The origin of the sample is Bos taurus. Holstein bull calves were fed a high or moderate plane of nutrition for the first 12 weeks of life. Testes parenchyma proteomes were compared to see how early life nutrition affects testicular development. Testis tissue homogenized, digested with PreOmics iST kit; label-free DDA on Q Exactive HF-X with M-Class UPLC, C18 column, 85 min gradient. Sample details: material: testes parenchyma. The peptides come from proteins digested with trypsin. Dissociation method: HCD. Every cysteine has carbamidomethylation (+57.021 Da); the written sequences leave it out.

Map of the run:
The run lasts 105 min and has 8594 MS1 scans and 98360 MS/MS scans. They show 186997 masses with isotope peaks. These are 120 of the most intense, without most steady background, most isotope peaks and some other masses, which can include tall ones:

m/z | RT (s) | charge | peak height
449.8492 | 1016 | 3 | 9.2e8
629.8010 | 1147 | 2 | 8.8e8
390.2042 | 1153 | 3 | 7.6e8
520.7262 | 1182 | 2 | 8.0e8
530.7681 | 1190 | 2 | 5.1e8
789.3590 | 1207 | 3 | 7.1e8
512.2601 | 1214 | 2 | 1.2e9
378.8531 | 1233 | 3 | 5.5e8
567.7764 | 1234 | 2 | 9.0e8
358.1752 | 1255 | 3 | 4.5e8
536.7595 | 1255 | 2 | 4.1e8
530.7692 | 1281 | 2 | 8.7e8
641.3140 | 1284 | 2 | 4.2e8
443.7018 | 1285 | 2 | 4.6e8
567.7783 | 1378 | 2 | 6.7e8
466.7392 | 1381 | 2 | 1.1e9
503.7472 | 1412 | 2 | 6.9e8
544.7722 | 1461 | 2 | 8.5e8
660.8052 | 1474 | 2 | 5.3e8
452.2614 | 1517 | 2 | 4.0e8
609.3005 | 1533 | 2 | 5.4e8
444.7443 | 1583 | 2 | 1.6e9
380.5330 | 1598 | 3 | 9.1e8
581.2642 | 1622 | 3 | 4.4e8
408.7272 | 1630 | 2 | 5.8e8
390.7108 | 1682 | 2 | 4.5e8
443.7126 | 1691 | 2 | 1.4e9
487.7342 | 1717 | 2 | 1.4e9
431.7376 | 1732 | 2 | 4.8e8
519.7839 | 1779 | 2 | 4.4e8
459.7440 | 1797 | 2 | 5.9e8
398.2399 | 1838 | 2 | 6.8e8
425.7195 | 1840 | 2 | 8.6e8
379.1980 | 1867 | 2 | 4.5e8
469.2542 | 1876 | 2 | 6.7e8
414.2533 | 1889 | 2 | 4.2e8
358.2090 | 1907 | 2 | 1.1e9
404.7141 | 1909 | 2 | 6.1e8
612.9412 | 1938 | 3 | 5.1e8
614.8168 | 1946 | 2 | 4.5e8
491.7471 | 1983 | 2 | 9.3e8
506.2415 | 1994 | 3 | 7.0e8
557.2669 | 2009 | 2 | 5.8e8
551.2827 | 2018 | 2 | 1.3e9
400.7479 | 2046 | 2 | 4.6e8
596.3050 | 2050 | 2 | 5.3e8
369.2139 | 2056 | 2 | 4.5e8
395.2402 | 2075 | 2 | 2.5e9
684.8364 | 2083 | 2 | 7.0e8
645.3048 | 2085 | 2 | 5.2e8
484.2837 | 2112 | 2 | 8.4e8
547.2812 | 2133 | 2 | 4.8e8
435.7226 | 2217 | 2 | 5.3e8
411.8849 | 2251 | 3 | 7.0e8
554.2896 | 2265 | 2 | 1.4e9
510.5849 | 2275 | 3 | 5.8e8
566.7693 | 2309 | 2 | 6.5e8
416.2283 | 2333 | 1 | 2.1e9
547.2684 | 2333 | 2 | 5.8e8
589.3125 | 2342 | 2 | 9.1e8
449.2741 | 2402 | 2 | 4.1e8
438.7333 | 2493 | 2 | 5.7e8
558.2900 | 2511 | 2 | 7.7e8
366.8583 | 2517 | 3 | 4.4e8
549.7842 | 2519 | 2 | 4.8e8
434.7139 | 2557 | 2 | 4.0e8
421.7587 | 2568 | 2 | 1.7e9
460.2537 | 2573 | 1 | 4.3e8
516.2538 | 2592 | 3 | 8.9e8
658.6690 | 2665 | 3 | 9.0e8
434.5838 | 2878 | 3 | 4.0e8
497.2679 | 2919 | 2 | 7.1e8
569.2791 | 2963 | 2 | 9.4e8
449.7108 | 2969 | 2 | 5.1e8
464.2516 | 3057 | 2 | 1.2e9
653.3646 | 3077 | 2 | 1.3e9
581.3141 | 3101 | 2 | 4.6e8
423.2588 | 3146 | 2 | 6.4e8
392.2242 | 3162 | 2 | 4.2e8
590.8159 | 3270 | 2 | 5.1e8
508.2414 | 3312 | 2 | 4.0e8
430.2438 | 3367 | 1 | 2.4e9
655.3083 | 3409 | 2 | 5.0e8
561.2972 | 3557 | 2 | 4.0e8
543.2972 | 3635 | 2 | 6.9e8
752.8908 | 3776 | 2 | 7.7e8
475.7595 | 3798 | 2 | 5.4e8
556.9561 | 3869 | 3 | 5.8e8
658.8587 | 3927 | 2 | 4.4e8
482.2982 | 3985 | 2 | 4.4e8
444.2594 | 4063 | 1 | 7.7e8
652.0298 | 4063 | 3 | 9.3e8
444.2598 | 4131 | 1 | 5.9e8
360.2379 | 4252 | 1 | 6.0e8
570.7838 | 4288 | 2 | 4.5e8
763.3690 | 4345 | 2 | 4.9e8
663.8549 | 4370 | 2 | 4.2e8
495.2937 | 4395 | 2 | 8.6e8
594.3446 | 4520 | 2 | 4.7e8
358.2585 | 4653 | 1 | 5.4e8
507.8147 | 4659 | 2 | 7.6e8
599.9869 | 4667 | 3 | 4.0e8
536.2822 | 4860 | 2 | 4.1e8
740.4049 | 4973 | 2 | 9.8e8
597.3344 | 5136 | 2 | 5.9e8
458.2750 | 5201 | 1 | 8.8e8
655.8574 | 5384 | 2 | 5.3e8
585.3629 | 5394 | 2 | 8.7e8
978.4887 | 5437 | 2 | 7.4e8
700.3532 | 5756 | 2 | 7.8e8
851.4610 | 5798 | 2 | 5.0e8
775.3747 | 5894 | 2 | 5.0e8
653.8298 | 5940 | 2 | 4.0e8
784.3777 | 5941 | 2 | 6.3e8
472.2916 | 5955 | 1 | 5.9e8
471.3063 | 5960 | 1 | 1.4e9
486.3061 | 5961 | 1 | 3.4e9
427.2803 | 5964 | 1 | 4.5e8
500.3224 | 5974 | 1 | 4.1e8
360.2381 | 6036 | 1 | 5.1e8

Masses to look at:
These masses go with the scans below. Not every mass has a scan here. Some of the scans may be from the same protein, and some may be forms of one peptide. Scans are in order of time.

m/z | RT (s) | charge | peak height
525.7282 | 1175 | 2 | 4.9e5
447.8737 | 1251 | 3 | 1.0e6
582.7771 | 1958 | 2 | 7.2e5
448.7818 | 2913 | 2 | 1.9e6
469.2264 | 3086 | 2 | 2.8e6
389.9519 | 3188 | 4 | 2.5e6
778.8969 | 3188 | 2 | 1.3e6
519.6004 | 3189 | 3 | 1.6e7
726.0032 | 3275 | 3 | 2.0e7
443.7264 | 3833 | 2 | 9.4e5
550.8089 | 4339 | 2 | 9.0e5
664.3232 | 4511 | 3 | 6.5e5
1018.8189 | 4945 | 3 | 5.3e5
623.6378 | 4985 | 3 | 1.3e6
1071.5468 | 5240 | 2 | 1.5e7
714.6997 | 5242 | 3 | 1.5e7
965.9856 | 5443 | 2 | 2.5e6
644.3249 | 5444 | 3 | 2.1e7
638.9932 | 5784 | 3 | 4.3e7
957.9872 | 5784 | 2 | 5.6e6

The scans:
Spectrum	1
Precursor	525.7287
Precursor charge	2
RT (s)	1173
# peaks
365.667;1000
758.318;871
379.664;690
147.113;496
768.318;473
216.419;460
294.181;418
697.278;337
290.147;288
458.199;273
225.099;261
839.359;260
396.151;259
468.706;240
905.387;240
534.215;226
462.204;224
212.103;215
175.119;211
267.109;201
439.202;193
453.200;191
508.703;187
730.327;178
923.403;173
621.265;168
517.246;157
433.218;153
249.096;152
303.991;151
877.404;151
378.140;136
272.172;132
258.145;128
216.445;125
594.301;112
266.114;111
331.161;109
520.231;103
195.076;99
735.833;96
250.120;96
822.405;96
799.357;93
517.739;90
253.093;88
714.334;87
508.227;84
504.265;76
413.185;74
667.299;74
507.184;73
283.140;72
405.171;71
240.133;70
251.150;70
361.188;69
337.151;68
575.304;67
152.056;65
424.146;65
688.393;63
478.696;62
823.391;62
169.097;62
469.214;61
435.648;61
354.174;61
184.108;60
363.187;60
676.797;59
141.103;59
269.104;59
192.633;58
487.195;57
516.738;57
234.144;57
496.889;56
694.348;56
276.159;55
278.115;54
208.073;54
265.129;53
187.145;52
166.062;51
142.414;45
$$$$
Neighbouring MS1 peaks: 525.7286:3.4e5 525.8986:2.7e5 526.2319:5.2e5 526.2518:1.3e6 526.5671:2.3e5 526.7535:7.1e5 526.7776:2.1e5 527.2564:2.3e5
Shortlist:
1. NPAAYEN[Deamidated]DR (confidence 99%)
From: Cytochrome b-c1 complex subunit 8 (UQCRQ, P13271)
Fragment assignments: 175.119 = y1, 290.147 = y2, 405.171 = y3, 534.215 = y4, 697.278 = y5, 768.318 = y6, 839.359 = y7, 468.706 = y8 2+, 212.103 = b2, 283.140 = b3, 354.174 = b4, 517.246 = b5, 195.076 = b2-NH3, 265.129 = b3-H2O, 266.114 = b3-NH3, 337.151 = b4-NH3, 184.108 = a2, 240.133 = int. PAA

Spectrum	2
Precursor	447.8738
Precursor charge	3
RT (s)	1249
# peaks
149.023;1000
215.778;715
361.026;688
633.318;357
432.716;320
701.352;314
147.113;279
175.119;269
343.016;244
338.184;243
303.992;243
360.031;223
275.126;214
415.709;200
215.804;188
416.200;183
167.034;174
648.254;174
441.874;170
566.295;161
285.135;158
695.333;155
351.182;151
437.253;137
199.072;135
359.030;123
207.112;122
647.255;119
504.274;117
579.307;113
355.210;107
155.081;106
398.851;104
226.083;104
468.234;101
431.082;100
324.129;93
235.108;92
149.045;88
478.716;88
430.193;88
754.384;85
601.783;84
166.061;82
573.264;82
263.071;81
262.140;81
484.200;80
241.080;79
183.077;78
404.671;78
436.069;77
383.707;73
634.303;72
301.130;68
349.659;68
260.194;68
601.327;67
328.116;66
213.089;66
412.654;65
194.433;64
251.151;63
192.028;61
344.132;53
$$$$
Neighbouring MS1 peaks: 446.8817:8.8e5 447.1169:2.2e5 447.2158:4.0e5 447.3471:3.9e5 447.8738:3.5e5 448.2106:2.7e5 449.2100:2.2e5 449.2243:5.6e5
Shortlist:
1. FHTADHEELDK (confidence 80%)
2. ENYAYGDRPEK (confidence 5%)
From: PDZ domain containing 2 (PDZD2, A0ABI0NTD7), if the peptide is right
Fragment assignments, assuming the first: 147.113 = y1, 262.140 = y2, 504.274 = y4, 633.318 = y5, 478.716 = y8 2+, 398.851 = y10 3+, 285.135 = b2, 484.200 = b8 2+, 441.874 = precursor-H2O 3+

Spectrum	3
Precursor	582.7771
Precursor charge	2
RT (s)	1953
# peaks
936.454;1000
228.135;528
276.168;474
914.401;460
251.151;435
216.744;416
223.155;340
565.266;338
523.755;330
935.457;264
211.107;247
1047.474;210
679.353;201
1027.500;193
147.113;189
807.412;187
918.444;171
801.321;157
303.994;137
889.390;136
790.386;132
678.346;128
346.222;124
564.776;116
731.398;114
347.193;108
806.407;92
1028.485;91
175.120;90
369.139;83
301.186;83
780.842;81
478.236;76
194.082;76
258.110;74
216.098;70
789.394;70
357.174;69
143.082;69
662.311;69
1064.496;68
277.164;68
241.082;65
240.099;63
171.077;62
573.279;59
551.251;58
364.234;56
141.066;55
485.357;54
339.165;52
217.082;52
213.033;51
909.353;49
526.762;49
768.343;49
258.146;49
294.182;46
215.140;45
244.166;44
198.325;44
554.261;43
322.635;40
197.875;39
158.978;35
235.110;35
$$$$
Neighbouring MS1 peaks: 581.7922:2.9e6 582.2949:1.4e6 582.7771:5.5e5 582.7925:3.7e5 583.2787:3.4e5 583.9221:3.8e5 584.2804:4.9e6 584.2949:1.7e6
Shortlist:
1. HLLSCYDTR (confidence 99%)
From: Coatomer protein complex, subunit gamma 1 (COPG, Q0V888)
Fragment assignments: 175.120 = y1, 276.168 = y2, 554.261 = y4, 801.321 = y6, 914.401 = y7, 251.151 = b2, 364.234 = b3, 889.390 = b7, 346.222 = b3-H2O, 223.155 = a2

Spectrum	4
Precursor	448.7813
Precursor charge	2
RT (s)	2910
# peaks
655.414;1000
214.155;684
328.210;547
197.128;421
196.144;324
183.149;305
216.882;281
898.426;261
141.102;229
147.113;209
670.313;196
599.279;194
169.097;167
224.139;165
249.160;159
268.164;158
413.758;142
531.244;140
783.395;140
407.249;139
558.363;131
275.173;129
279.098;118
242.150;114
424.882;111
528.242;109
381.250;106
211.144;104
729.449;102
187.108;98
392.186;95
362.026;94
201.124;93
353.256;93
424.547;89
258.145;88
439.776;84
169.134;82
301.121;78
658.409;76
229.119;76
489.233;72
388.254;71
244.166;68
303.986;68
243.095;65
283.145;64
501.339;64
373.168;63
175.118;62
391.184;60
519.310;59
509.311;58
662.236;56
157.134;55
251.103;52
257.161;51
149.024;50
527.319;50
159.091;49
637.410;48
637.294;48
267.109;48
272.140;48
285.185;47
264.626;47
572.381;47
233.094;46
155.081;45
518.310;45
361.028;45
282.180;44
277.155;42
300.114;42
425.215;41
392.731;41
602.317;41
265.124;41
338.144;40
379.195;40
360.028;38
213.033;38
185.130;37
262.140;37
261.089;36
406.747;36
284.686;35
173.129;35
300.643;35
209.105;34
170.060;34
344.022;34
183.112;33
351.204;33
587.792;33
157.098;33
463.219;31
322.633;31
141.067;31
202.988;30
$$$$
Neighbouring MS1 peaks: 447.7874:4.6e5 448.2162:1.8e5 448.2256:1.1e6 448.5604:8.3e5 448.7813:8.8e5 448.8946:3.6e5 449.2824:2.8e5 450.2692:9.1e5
Shortlist:
1. QIPGLIQK (confidence 99%)
From: Extracellular matrix protein 1 (ECM1, A0ABI0P3X9)
Fragment assignments: 147.113 = y1, 275.173 = y2, 388.254 = y3, 501.339 = y4, 558.363 = y5, 655.414 = y6, 328.210 = y6 2+, 242.150 = b2, 509.311 = b5, 257.161 = y2-H2O, 258.145 = y2-NH3, 224.139 = b2-H2O, 379.195 = b4-NH3, 214.155 = a2, 439.776 = precursor-H2O 2+, 268.164 = int. IPG, 381.250 = int. IPGL

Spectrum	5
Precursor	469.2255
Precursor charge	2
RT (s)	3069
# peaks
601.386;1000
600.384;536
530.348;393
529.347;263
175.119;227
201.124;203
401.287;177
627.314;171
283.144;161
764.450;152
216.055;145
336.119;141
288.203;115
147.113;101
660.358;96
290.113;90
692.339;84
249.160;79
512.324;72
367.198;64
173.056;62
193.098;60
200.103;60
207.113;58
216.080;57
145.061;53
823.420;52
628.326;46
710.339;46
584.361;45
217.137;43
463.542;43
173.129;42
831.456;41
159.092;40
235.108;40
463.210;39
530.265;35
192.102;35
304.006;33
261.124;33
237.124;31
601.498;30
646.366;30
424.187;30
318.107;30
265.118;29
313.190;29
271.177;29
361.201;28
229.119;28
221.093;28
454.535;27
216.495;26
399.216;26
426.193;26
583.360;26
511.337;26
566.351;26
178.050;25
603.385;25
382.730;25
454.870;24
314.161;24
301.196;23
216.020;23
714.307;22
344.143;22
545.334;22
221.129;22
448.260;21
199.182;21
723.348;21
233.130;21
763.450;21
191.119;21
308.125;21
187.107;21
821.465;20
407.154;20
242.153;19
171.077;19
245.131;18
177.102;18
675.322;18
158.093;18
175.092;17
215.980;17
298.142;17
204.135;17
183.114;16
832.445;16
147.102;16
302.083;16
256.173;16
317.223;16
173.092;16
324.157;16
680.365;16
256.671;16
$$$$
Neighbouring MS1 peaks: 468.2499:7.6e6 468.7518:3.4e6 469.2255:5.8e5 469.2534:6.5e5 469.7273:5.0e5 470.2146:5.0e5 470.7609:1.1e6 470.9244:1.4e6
Shortlist: no reliable match
Part of the spectrum fits: DGYAQILR, 2+, precursor 468.25. Ions: 173.056 = b2, 175.119 = y1, 288.203 = y2, 336.119 = b3, 401.287 = y3, 407.154 = b4, 529.347 = y4, 600.384 = y5, 763.450 = y6

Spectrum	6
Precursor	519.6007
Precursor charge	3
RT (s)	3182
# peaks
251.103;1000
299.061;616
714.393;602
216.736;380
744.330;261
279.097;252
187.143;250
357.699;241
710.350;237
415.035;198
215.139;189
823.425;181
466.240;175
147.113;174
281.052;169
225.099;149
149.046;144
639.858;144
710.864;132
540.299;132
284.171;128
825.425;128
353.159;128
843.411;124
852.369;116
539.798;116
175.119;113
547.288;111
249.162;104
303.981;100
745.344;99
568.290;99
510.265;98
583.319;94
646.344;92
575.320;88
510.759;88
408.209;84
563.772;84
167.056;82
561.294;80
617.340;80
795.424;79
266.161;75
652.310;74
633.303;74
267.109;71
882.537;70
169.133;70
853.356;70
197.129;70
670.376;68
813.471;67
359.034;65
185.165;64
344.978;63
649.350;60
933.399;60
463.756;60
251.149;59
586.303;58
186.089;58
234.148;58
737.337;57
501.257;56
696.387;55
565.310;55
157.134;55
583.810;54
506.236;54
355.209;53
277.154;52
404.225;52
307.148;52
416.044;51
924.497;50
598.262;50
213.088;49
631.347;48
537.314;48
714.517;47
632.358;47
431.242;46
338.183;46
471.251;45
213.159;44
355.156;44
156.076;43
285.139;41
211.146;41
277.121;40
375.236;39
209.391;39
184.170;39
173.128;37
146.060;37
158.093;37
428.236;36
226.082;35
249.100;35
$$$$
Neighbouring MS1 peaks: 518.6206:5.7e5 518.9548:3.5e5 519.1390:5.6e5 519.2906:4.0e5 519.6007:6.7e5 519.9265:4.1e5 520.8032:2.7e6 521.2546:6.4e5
Shortlist:
1. DYLSHQVPVSFHK (confidence 99%)
From: Coatomer protein complex, subunit gamma 1 (COPG, Q0V888)
Fragment assignments: 147.113 = y1, 284.171 = y2, 431.242 = y3, 617.340 = y5, 714.393 = y6, 357.699 = y6 2+, 813.471 = y7, 539.798 = y9 2+, 583.319 = y10 2+, 639.858 = y11 2+, 279.097 = b2, 744.330 = b6, 843.411 = b7, 563.772 = b10 2+, 266.161 = y2-H2O, 696.387 = y6-H2O, 924.497 = y8-NH3, 631.347 = y11-NH3 2+, 598.262 = b5-H2O, 251.103 = a2, 338.183 = int. LSH, 353.159 = int. SHQ, 466.240 = int. LSHQ, 568.290 = int. PVSFH, 540.299 = y9 2+ iso1

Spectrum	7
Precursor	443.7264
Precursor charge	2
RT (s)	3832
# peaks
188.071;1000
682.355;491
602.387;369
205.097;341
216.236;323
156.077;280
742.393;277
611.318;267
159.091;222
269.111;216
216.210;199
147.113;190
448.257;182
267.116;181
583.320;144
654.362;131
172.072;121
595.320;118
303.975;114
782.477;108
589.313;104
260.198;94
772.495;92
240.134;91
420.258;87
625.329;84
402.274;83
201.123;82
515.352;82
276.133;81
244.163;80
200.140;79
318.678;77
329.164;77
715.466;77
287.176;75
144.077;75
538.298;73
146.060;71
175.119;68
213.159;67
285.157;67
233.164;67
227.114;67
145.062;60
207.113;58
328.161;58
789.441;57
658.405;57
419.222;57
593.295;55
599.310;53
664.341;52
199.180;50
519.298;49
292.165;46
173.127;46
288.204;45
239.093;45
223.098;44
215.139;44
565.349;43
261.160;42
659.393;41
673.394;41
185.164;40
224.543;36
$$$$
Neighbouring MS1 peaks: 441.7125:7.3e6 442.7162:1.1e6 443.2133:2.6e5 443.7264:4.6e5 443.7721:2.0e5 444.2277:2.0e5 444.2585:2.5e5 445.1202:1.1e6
Shortlist:
1. FGSGYSLR (confidence 90%)
From: ABC transporter domain-containing protein (A0AAA9RZ86)
Fragment assignments: 175.119 = y1, 288.204 = y2, 538.298 = y4, 595.320 = y5, 682.355 = y6, 205.097 = b2, 664.341 = y6-H2O
Likely also present: NGLSLAALK, 2+, precursor 443.77. Ions: 147.113 = y1, 172.072 = b2, 260.198 = y2, 285.157 = b3, 402.274 = y4, 515.352 = y5, 602.387 = y6, 772.495 = y8

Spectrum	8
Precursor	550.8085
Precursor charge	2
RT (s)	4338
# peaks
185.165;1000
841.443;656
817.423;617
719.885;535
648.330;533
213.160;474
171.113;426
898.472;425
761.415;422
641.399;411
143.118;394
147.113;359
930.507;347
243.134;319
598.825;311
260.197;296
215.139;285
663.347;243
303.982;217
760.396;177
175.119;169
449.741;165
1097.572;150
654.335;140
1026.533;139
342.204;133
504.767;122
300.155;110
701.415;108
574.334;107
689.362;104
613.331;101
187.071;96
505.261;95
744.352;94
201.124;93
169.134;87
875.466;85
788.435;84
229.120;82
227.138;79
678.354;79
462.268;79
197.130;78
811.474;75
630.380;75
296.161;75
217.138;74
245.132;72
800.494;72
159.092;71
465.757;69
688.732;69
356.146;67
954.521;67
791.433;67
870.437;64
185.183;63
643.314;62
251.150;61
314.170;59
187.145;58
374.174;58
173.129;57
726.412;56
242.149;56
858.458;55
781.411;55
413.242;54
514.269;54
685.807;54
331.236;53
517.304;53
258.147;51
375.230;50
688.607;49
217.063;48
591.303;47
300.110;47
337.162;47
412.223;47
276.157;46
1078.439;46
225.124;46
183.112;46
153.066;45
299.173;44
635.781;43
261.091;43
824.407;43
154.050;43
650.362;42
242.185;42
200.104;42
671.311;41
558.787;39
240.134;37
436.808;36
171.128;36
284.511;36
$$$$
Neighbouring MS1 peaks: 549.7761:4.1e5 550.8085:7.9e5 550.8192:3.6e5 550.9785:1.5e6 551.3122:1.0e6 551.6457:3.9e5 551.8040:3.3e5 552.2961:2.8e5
Shortlist:
1. GIEIQHLYK (confidence 50%)
From: ABC transporter domain-containing protein (A0AAA9RZ86), if the peptide is right
Fragment assignments: 147.113 = y1, 930.507 = y7, 465.757 = y7 2+, 171.113 = b2, 300.155 = b3, 413.242 = b4, 678.354 = b6, 791.433 = b7, 954.521 = b8, 143.118 = a2, 650.362 = a6
Likely also present: LVLEVAQHLGESTVR, 3+, precursor 550.98. Ions: 175.119 = y1, 213.160 = b2, 462.268 = y4, 648.330 = y6, 761.415 = y7, 898.472 = y8, 1026.533 = y9, 1097.572 = y10

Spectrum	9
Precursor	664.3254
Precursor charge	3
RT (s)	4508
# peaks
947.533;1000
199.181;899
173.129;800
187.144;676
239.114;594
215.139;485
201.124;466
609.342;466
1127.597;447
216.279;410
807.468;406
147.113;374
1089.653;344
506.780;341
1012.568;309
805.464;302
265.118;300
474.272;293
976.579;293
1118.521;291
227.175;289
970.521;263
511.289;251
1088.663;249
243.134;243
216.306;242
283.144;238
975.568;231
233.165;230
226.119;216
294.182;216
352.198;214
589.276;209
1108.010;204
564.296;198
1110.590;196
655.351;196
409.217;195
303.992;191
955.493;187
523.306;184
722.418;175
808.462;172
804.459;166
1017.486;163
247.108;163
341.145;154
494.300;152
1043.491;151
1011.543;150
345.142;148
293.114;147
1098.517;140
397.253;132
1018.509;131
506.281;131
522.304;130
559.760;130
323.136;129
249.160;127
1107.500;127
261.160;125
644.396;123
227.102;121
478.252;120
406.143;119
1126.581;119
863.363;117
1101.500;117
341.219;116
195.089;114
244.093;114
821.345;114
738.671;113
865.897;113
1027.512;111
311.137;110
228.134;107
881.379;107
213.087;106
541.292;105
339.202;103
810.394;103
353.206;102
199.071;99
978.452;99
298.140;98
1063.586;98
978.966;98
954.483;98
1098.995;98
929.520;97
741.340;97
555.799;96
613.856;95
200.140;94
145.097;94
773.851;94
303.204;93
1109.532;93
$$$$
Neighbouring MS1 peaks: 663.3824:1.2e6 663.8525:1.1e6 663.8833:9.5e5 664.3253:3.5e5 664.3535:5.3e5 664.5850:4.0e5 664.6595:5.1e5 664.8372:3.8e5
Shortlist:
1. EYMTENIYPQLPDHLK (confidence 90%)
From: Squalene monooxygenase (SQLE, A5D9A8)
Fragment assignments: 147.113 = y1, 397.253 = y3, 609.342 = y5, 722.418 = y6, 947.533 = y8, 474.272 = y8 2+, 1110.590 = y9, 555.799 = y9 2+, 293.114 = b2, 881.379 = b7, 353.206 = y6-NH3 2+, 929.520 = y8-H2O, 406.143 = b3-H2O, 863.363 = b7-H2O, 265.118 = a2

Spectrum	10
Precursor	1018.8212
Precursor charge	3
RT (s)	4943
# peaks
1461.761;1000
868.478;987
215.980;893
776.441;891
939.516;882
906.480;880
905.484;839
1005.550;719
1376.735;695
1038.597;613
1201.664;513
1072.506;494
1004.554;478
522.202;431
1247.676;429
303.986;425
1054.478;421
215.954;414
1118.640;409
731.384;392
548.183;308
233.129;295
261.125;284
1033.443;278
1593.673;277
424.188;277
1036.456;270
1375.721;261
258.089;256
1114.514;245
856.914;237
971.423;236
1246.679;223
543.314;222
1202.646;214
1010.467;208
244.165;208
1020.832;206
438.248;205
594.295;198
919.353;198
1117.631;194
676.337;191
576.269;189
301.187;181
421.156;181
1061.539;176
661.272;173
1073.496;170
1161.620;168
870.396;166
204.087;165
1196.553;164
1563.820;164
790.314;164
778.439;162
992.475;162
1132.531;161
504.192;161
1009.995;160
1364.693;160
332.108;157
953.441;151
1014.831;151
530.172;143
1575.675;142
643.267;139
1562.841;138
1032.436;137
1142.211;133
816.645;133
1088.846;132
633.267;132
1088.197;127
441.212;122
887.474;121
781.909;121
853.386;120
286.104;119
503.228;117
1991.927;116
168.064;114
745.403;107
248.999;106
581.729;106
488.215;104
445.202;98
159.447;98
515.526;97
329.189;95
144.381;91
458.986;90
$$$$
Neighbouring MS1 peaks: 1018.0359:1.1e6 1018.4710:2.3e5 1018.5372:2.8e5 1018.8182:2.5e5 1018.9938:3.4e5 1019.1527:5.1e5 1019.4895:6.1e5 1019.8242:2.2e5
Shortlist:
1. ETTSHNSLTTPCYTPYYVAPEVLGPEK (confidence 90%)
From: non-specific serine/threonine protein kinase (MAPKAPK2, F1MCX5)
Fragment assignments: 543.314 = y5, 868.478 = y8, 939.516 = y9, 1461.761 = y13, 731.384 = y13 2+, 781.909 = y14 2+, 870.396 = b8, 1593.673 = b14, 953.441 = b9-H2O, 1054.478 = b10-H2O, 576.269 = b11-H2O 2+, 1575.675 = b14-H2O, 421.156 = int. PCY, 424.188 = int. PYY, 522.202 = int. TPCY, 594.295 = int. PYYVA
Likely also present: DTSEDIEELVEPVAAHGPK, 2+, precursor 1018.50. Ions: 244.165 = y2, 301.187 = y3, 438.248 = y4, 548.183 = b5, 661.272 = b6, 776.441 = y8, 790.314 = b7, 905.484 = y9, 919.353 = b8, 1004.554 = y10, 1032.436 = b9, 1117.631 = y11, 1246.679 = y12, 1375.721 = y13

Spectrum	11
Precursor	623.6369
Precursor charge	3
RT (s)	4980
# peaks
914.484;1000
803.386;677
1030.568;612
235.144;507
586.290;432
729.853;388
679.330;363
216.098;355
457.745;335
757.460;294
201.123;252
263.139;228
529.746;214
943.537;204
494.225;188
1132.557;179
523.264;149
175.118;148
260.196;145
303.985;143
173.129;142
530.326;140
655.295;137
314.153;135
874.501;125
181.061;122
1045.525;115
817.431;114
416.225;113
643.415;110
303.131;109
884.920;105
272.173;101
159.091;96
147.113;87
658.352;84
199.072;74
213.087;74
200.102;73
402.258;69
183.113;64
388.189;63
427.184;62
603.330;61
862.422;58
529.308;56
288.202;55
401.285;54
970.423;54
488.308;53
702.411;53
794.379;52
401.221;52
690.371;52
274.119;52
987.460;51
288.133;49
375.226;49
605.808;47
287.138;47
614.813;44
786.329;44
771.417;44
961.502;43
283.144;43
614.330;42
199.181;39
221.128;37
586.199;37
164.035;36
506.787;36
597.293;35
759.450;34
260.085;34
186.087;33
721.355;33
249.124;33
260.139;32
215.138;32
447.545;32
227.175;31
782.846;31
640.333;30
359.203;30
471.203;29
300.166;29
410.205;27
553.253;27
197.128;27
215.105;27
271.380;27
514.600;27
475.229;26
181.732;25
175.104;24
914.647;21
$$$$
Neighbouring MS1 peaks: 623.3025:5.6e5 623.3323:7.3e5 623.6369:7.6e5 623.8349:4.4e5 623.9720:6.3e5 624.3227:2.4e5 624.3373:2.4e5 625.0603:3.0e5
Shortlist:
1. VYFTWLAPDEEDRAR as its M+1 isotope (confidence 99%)
From: Coatomer protein complex, subunit gamma 1 (COPG, Q0V888)
Fragment assignments: 175.118 = y1, 402.258 = y3, 388.189 = y6 2+, 987.460 = y8, 494.225 = y8 2+, 529.746 = y9 2+, 586.290 = y10 2+, 679.330 = y11 2+, 729.853 = y12 2+, 803.386 = y13 2+, 884.920 = y14 2+, 263.139 = b2, 410.205 = b3, 970.423 = y8-NH3, 794.379 = y13-H2O 2+, 235.144 = a2, 401.221 = int. TWL, 586.199 = int. PDEED, 159.091 = imm W

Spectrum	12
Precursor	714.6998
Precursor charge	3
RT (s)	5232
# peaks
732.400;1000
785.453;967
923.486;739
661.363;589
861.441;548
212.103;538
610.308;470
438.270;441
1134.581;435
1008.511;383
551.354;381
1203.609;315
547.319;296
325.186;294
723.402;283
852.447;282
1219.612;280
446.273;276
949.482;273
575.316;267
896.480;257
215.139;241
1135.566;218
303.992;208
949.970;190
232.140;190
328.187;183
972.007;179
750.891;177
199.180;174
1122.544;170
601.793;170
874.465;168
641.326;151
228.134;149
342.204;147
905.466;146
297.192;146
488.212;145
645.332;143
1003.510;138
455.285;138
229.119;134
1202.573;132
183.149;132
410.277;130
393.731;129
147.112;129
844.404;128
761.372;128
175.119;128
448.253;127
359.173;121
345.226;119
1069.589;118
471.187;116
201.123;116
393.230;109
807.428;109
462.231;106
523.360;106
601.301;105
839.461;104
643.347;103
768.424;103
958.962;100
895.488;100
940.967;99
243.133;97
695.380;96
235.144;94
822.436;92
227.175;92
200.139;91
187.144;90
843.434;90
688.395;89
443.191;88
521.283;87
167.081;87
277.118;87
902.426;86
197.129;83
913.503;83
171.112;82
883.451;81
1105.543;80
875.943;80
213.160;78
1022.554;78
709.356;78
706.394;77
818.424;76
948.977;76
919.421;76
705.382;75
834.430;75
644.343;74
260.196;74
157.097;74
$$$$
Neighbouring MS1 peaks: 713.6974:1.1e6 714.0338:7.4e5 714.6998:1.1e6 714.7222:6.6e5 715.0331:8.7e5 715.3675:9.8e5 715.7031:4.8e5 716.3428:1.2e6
Shortlist:
1. PGGLLLGDEAPNFEANTTIGR (confidence 99%)
From: Peroxiredoxin-6 (PRDX6, O77834)
Fragment assignments: 175.119 = y1, 232.140 = y2, 345.226 = y3, 446.273 = y4, 547.319 = y5, 661.363 = y6, 732.400 = y7, 861.441 = y8, 1008.511 = y9, 1122.544 = y10, 1219.612 = y11, 610.308 = y11 2+, 212.103 = b3, 325.186 = b4, 438.270 = b5, 551.354 = b6, 723.402 = b8, 852.447 = b9, 923.486 = b10, 1134.581 = b12, 643.347 = y6-H2O, 644.343 = y6-NH3, 843.434 = y8-H2O, 1202.573 = y11-NH3, 601.301 = y11-H2O 2+, 601.793 = y11-NH3 2+, 834.430 = b9-H2O, 905.466 = b10-H2O, 297.192 = a4, 410.277 = a5, 523.360 = a6, 895.488 = a10, 171.112 = int. GL, 187.144 = int. TI-CO, 197.129 = int. TI-H2O, 199.180 = int. LL-CO, 215.139 = int. TI, 227.175 = int. LL, 228.134 = int. GGL, 277.118 = int. FE, 359.173 = int. PNF, 488.212 = int. PNFE

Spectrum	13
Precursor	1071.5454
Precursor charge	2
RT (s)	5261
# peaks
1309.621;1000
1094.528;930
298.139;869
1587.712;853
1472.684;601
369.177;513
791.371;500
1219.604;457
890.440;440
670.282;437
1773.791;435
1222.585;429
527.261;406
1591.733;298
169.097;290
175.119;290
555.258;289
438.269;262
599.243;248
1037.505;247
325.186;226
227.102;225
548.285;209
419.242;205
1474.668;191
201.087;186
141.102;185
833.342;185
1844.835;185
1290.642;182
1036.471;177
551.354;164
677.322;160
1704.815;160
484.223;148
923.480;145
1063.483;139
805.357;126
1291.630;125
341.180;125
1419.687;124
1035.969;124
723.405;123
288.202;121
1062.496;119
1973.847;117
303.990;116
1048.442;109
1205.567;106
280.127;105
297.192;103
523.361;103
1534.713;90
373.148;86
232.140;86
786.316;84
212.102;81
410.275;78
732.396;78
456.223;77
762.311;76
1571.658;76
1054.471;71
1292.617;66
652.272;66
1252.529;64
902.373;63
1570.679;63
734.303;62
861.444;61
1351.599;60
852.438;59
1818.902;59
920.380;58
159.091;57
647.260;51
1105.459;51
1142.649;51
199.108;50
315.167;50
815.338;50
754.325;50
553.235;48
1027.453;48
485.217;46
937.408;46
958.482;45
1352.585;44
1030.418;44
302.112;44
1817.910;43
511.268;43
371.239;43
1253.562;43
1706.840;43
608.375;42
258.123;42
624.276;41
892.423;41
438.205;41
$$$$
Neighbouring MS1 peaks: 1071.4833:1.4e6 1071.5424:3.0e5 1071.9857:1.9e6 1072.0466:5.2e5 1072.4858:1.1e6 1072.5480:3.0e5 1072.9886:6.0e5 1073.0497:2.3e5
The same neutral mass as scan 12, in a different charge state and at about the same time. Shared peaks include scan 12's b8, b9, b10, y1, y2, y7, y8 and y11.
Shortlist:
1. PGGLLLGDEAPNFEANTTIGR (confidence 99%)
From: Peroxiredoxin-6 (PRDX6, O77834)
Fragment assignments: 175.119 = y1, 232.140 = y2, 732.396 = y7, 861.444 = y8, 1219.604 = y11, 1290.642 = y12, 1419.687 = y13, 1534.713 = y14, 1591.733 = y15, 1704.815 = y16, 1817.910 = y17, 212.102 = b3, 325.186 = b4, 438.269 = b5, 551.354 = b6, 608.375 = b7, 723.405 = b8, 852.438 = b9, 923.480 = b10, 297.192 = a4, 410.275 = a5, 523.361 = a6, 1818.902 = y17 iso1
Likely also present: APEAWDYSQGFVNEEMIR, 2+, precursor 1071.48. Ions: 169.097 = b2, 288.202 = y2, 298.139 = b3, 369.177 = b4, 419.242 = y3, 548.285 = y4, 555.258 = b5, 670.282 = b6, 791.371 = y6, 833.342 = b7, 890.440 = y7, 920.380 = b8, 1037.505 = y8, 1048.442 = b9, 1094.528 = y9, 1105.459 = b10, 1222.585 = y10, 1252.529 = b11, 1309.621 = y11, 1351.599 = b12, 1472.684 = y12, 1587.712 = y13, 1773.791 = y14, 1844.835 = y15

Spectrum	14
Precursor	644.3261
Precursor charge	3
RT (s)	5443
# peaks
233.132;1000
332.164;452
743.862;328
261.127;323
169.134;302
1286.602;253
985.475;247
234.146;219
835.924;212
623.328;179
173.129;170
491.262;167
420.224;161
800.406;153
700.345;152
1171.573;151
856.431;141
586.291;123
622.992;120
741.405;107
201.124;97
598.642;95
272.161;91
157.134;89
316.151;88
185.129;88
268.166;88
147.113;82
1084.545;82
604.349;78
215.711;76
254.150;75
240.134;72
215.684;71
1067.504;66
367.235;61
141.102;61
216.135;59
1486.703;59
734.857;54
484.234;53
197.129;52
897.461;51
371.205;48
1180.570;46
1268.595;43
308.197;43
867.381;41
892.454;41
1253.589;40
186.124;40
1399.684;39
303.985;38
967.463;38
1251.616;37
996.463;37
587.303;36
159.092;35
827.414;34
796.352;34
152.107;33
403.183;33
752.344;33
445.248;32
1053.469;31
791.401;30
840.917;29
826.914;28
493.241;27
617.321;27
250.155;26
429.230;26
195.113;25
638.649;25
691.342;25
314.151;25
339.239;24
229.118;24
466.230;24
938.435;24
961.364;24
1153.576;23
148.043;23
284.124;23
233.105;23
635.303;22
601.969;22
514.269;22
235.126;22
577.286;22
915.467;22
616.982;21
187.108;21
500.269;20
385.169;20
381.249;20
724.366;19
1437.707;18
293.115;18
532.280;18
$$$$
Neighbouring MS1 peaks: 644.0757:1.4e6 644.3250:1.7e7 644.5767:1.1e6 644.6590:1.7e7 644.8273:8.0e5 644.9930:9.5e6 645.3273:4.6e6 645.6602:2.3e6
Shortlist:
1. M[Oxidation]IALSIDSVEDHLAWSK (confidence 99%)
From: Peroxiredoxin-6 (PRDX6, O77834)
Fragment assignments: 147.113 = y1, 234.146 = y2, 420.224 = y3, 491.262 = y4, 604.349 = y5, 741.405 = y6, 371.205 = y6 2+, 856.431 = y7, 985.475 = y8, 493.241 = y8 2+, 1084.545 = y9, 1171.573 = y10, 586.291 = y10 2+, 1286.602 = y11, 1399.684 = y12, 700.345 = y12 2+, 743.862 = y13 2+, 800.406 = y14 2+, 835.924 = y15 2+, 261.127 = b2, 332.164 = b3, 445.248 = b4, 532.280 = b5, 216.135 = y2-H2O, 967.463 = y8-H2O, 484.234 = y8-H2O 2+, 577.286 = y10-H2O 2+, 1268.595 = y11-H2O, 691.342 = y12-H2O 2+, 734.857 = y13-H2O 2+, 791.401 = y14-H2O 2+, 826.914 = y15-H2O 2+, 827.414 = y15-NH3 2+, 197.129 = b2-CH4SO, 268.166 = b3-CH4SO, 314.151 = b3-H2O, 381.249 = b4-CH4SO, 514.269 = b5-H2O, 233.132 = a2, 622.992 = precursor-CH4SO 3+, 638.649 = precursor-NH3 3+, 157.134 = int. IA-CO, 173.129 = int. LS-CO, 185.129 = int. IA, 187.108 = int. SV, 201.124 = int. LS, 229.118 = int. ID, 254.150 = int. ALS-H2O, 272.161 = int. ALS, 316.151 = int. SID, 403.183 = int. SIDS, 159.092 = imm W, 623.328 = precursor-CH4SO 3+ iso1

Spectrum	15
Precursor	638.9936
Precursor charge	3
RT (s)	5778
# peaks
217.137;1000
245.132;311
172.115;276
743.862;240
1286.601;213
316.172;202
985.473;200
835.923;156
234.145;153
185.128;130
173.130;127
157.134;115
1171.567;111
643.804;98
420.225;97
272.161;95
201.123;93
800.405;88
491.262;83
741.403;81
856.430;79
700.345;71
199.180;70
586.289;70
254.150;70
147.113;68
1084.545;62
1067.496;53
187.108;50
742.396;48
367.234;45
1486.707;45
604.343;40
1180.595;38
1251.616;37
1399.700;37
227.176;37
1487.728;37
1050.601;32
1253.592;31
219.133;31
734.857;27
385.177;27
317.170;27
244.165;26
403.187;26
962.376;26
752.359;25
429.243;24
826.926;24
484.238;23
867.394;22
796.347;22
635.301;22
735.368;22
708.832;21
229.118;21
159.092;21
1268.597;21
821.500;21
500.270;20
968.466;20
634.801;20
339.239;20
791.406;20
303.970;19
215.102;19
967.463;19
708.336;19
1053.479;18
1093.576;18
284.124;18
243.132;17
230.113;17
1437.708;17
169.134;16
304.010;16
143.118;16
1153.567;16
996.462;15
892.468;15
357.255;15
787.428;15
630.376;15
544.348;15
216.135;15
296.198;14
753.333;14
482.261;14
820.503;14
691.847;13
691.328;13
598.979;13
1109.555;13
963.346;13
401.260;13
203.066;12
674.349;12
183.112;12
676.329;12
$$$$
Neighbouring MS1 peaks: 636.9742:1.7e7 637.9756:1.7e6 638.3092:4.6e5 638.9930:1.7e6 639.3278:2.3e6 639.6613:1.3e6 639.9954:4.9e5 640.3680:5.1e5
Relative to scan 14, the neutral mass is about 16.00 Da lighter. The peaks in common include that scan's y9, y10, y10 2+, y11, y12 2+, y13 2+, y14 2+ and y15 2+. Moved by the same mass: that scan's b2 to 245.132, b3 to 316.172.
Shortlist:
1. MIALSIDSVEDHLAWSK (confidence 99%)
From: Peroxiredoxin-6 (PRDX6, O77834)
Fragment assignments: 147.113 = y1, 234.145 = y2, 420.225 = y3, 491.262 = y4, 604.343 = y5, 741.403 = y6, 856.430 = y7, 985.473 = y8, 1084.545 = y9, 1171.567 = y10, 586.289 = y10 2+, 1286.601 = y11, 643.804 = y11 2+, 700.345 = y12 2+, 1486.707 = y13, 743.862 = y13 2+, 800.405 = y14 2+, 835.923 = y15 2+, 892.468 = y16 2+, 245.132 = b2, 316.172 = b3, 216.135 = y2-H2O, 967.463 = y8-H2O, 484.238 = y8-H2O 2+, 1153.567 = y10-H2O, 1268.597 = y11-H2O, 634.801 = y11-H2O 2+, 734.857 = y13-H2O 2+, 791.406 = y14-H2O 2+, 217.137 = a2, 157.134 = int. IA-CO, 173.130 = int. LS-CO, 183.112 = int. LS-H2O, 185.128 = int. IA, 187.108 = int. SV, 201.123 = int. LS, 203.066 = int. DS, 229.118 = int. ID, 254.150 = int. ALS-H2O, 272.161 = int. ALS, 159.092 = imm W, 635.301 = y11-H2O 2+ iso1, 968.466 = y8-H2O iso1

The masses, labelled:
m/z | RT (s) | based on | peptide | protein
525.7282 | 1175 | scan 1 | NPAAYEN[Deamidated]DR | UQCRQ
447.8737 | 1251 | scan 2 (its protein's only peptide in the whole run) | FHTADHEELDK (uncertain) | PDZD2, if the peptide is right (rests on one peptide)
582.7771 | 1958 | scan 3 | HLLSCYDTR | COPG
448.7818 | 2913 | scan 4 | QIPGLIQK | ECM1
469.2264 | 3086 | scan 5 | no label | -
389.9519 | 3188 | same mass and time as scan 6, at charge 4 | DYLSHQVPVSFHK | COPG
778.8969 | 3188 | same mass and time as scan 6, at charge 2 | DYLSHQVPVSFHK | COPG
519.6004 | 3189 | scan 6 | DYLSHQVPVSFHK | COPG
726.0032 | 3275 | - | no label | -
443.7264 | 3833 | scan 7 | FGSGYSLR | ABC transporter domain-containing protein (A0AAA9RZ86)
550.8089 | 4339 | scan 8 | GIEIQHLYK (uncertain) | ABC transporter domain-containing protein (A0AAA9RZ86), if the peptide is right
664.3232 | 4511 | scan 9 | EYMTENIYPQLPDHLK | SQLE
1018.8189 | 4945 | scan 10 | ETTSHNSLTTPCYTPYYVAPEVLGPEK | MAPKAPK2
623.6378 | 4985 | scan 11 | VYFTWLAPDEEDRAR as its M+1 isotope | COPG
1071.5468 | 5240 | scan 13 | PGGLLLGDEAPNFEANTTIGR | PRDX6
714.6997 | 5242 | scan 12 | PGGLLLGDEAPNFEANTTIGR | PRDX6
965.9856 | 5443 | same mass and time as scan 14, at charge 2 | M[Oxidation]IALSIDSVEDHLAWSK | PRDX6
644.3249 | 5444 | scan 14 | M[Oxidation]IALSIDSVEDHLAWSK | PRDX6
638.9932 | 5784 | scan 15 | MIALSIDSVEDHLAWSK | PRDX6
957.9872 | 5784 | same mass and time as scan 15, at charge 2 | MIALSIDSVEDHLAWSK | PRDX6

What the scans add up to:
- Scans 3, 6 and 11: 3 peptides of Coatomer protein complex, subunit gamma 1 (COPG, Q0V888). These scans cover residues 479-487, 570-582 and 591-605 of its 616 residues.
- Scans 12, 13, 14 and 15: 2 peptides of Peroxiredoxin-6 (PRDX6, O77834). These scans cover residues 2-22 and 68-84 of its 224 residues.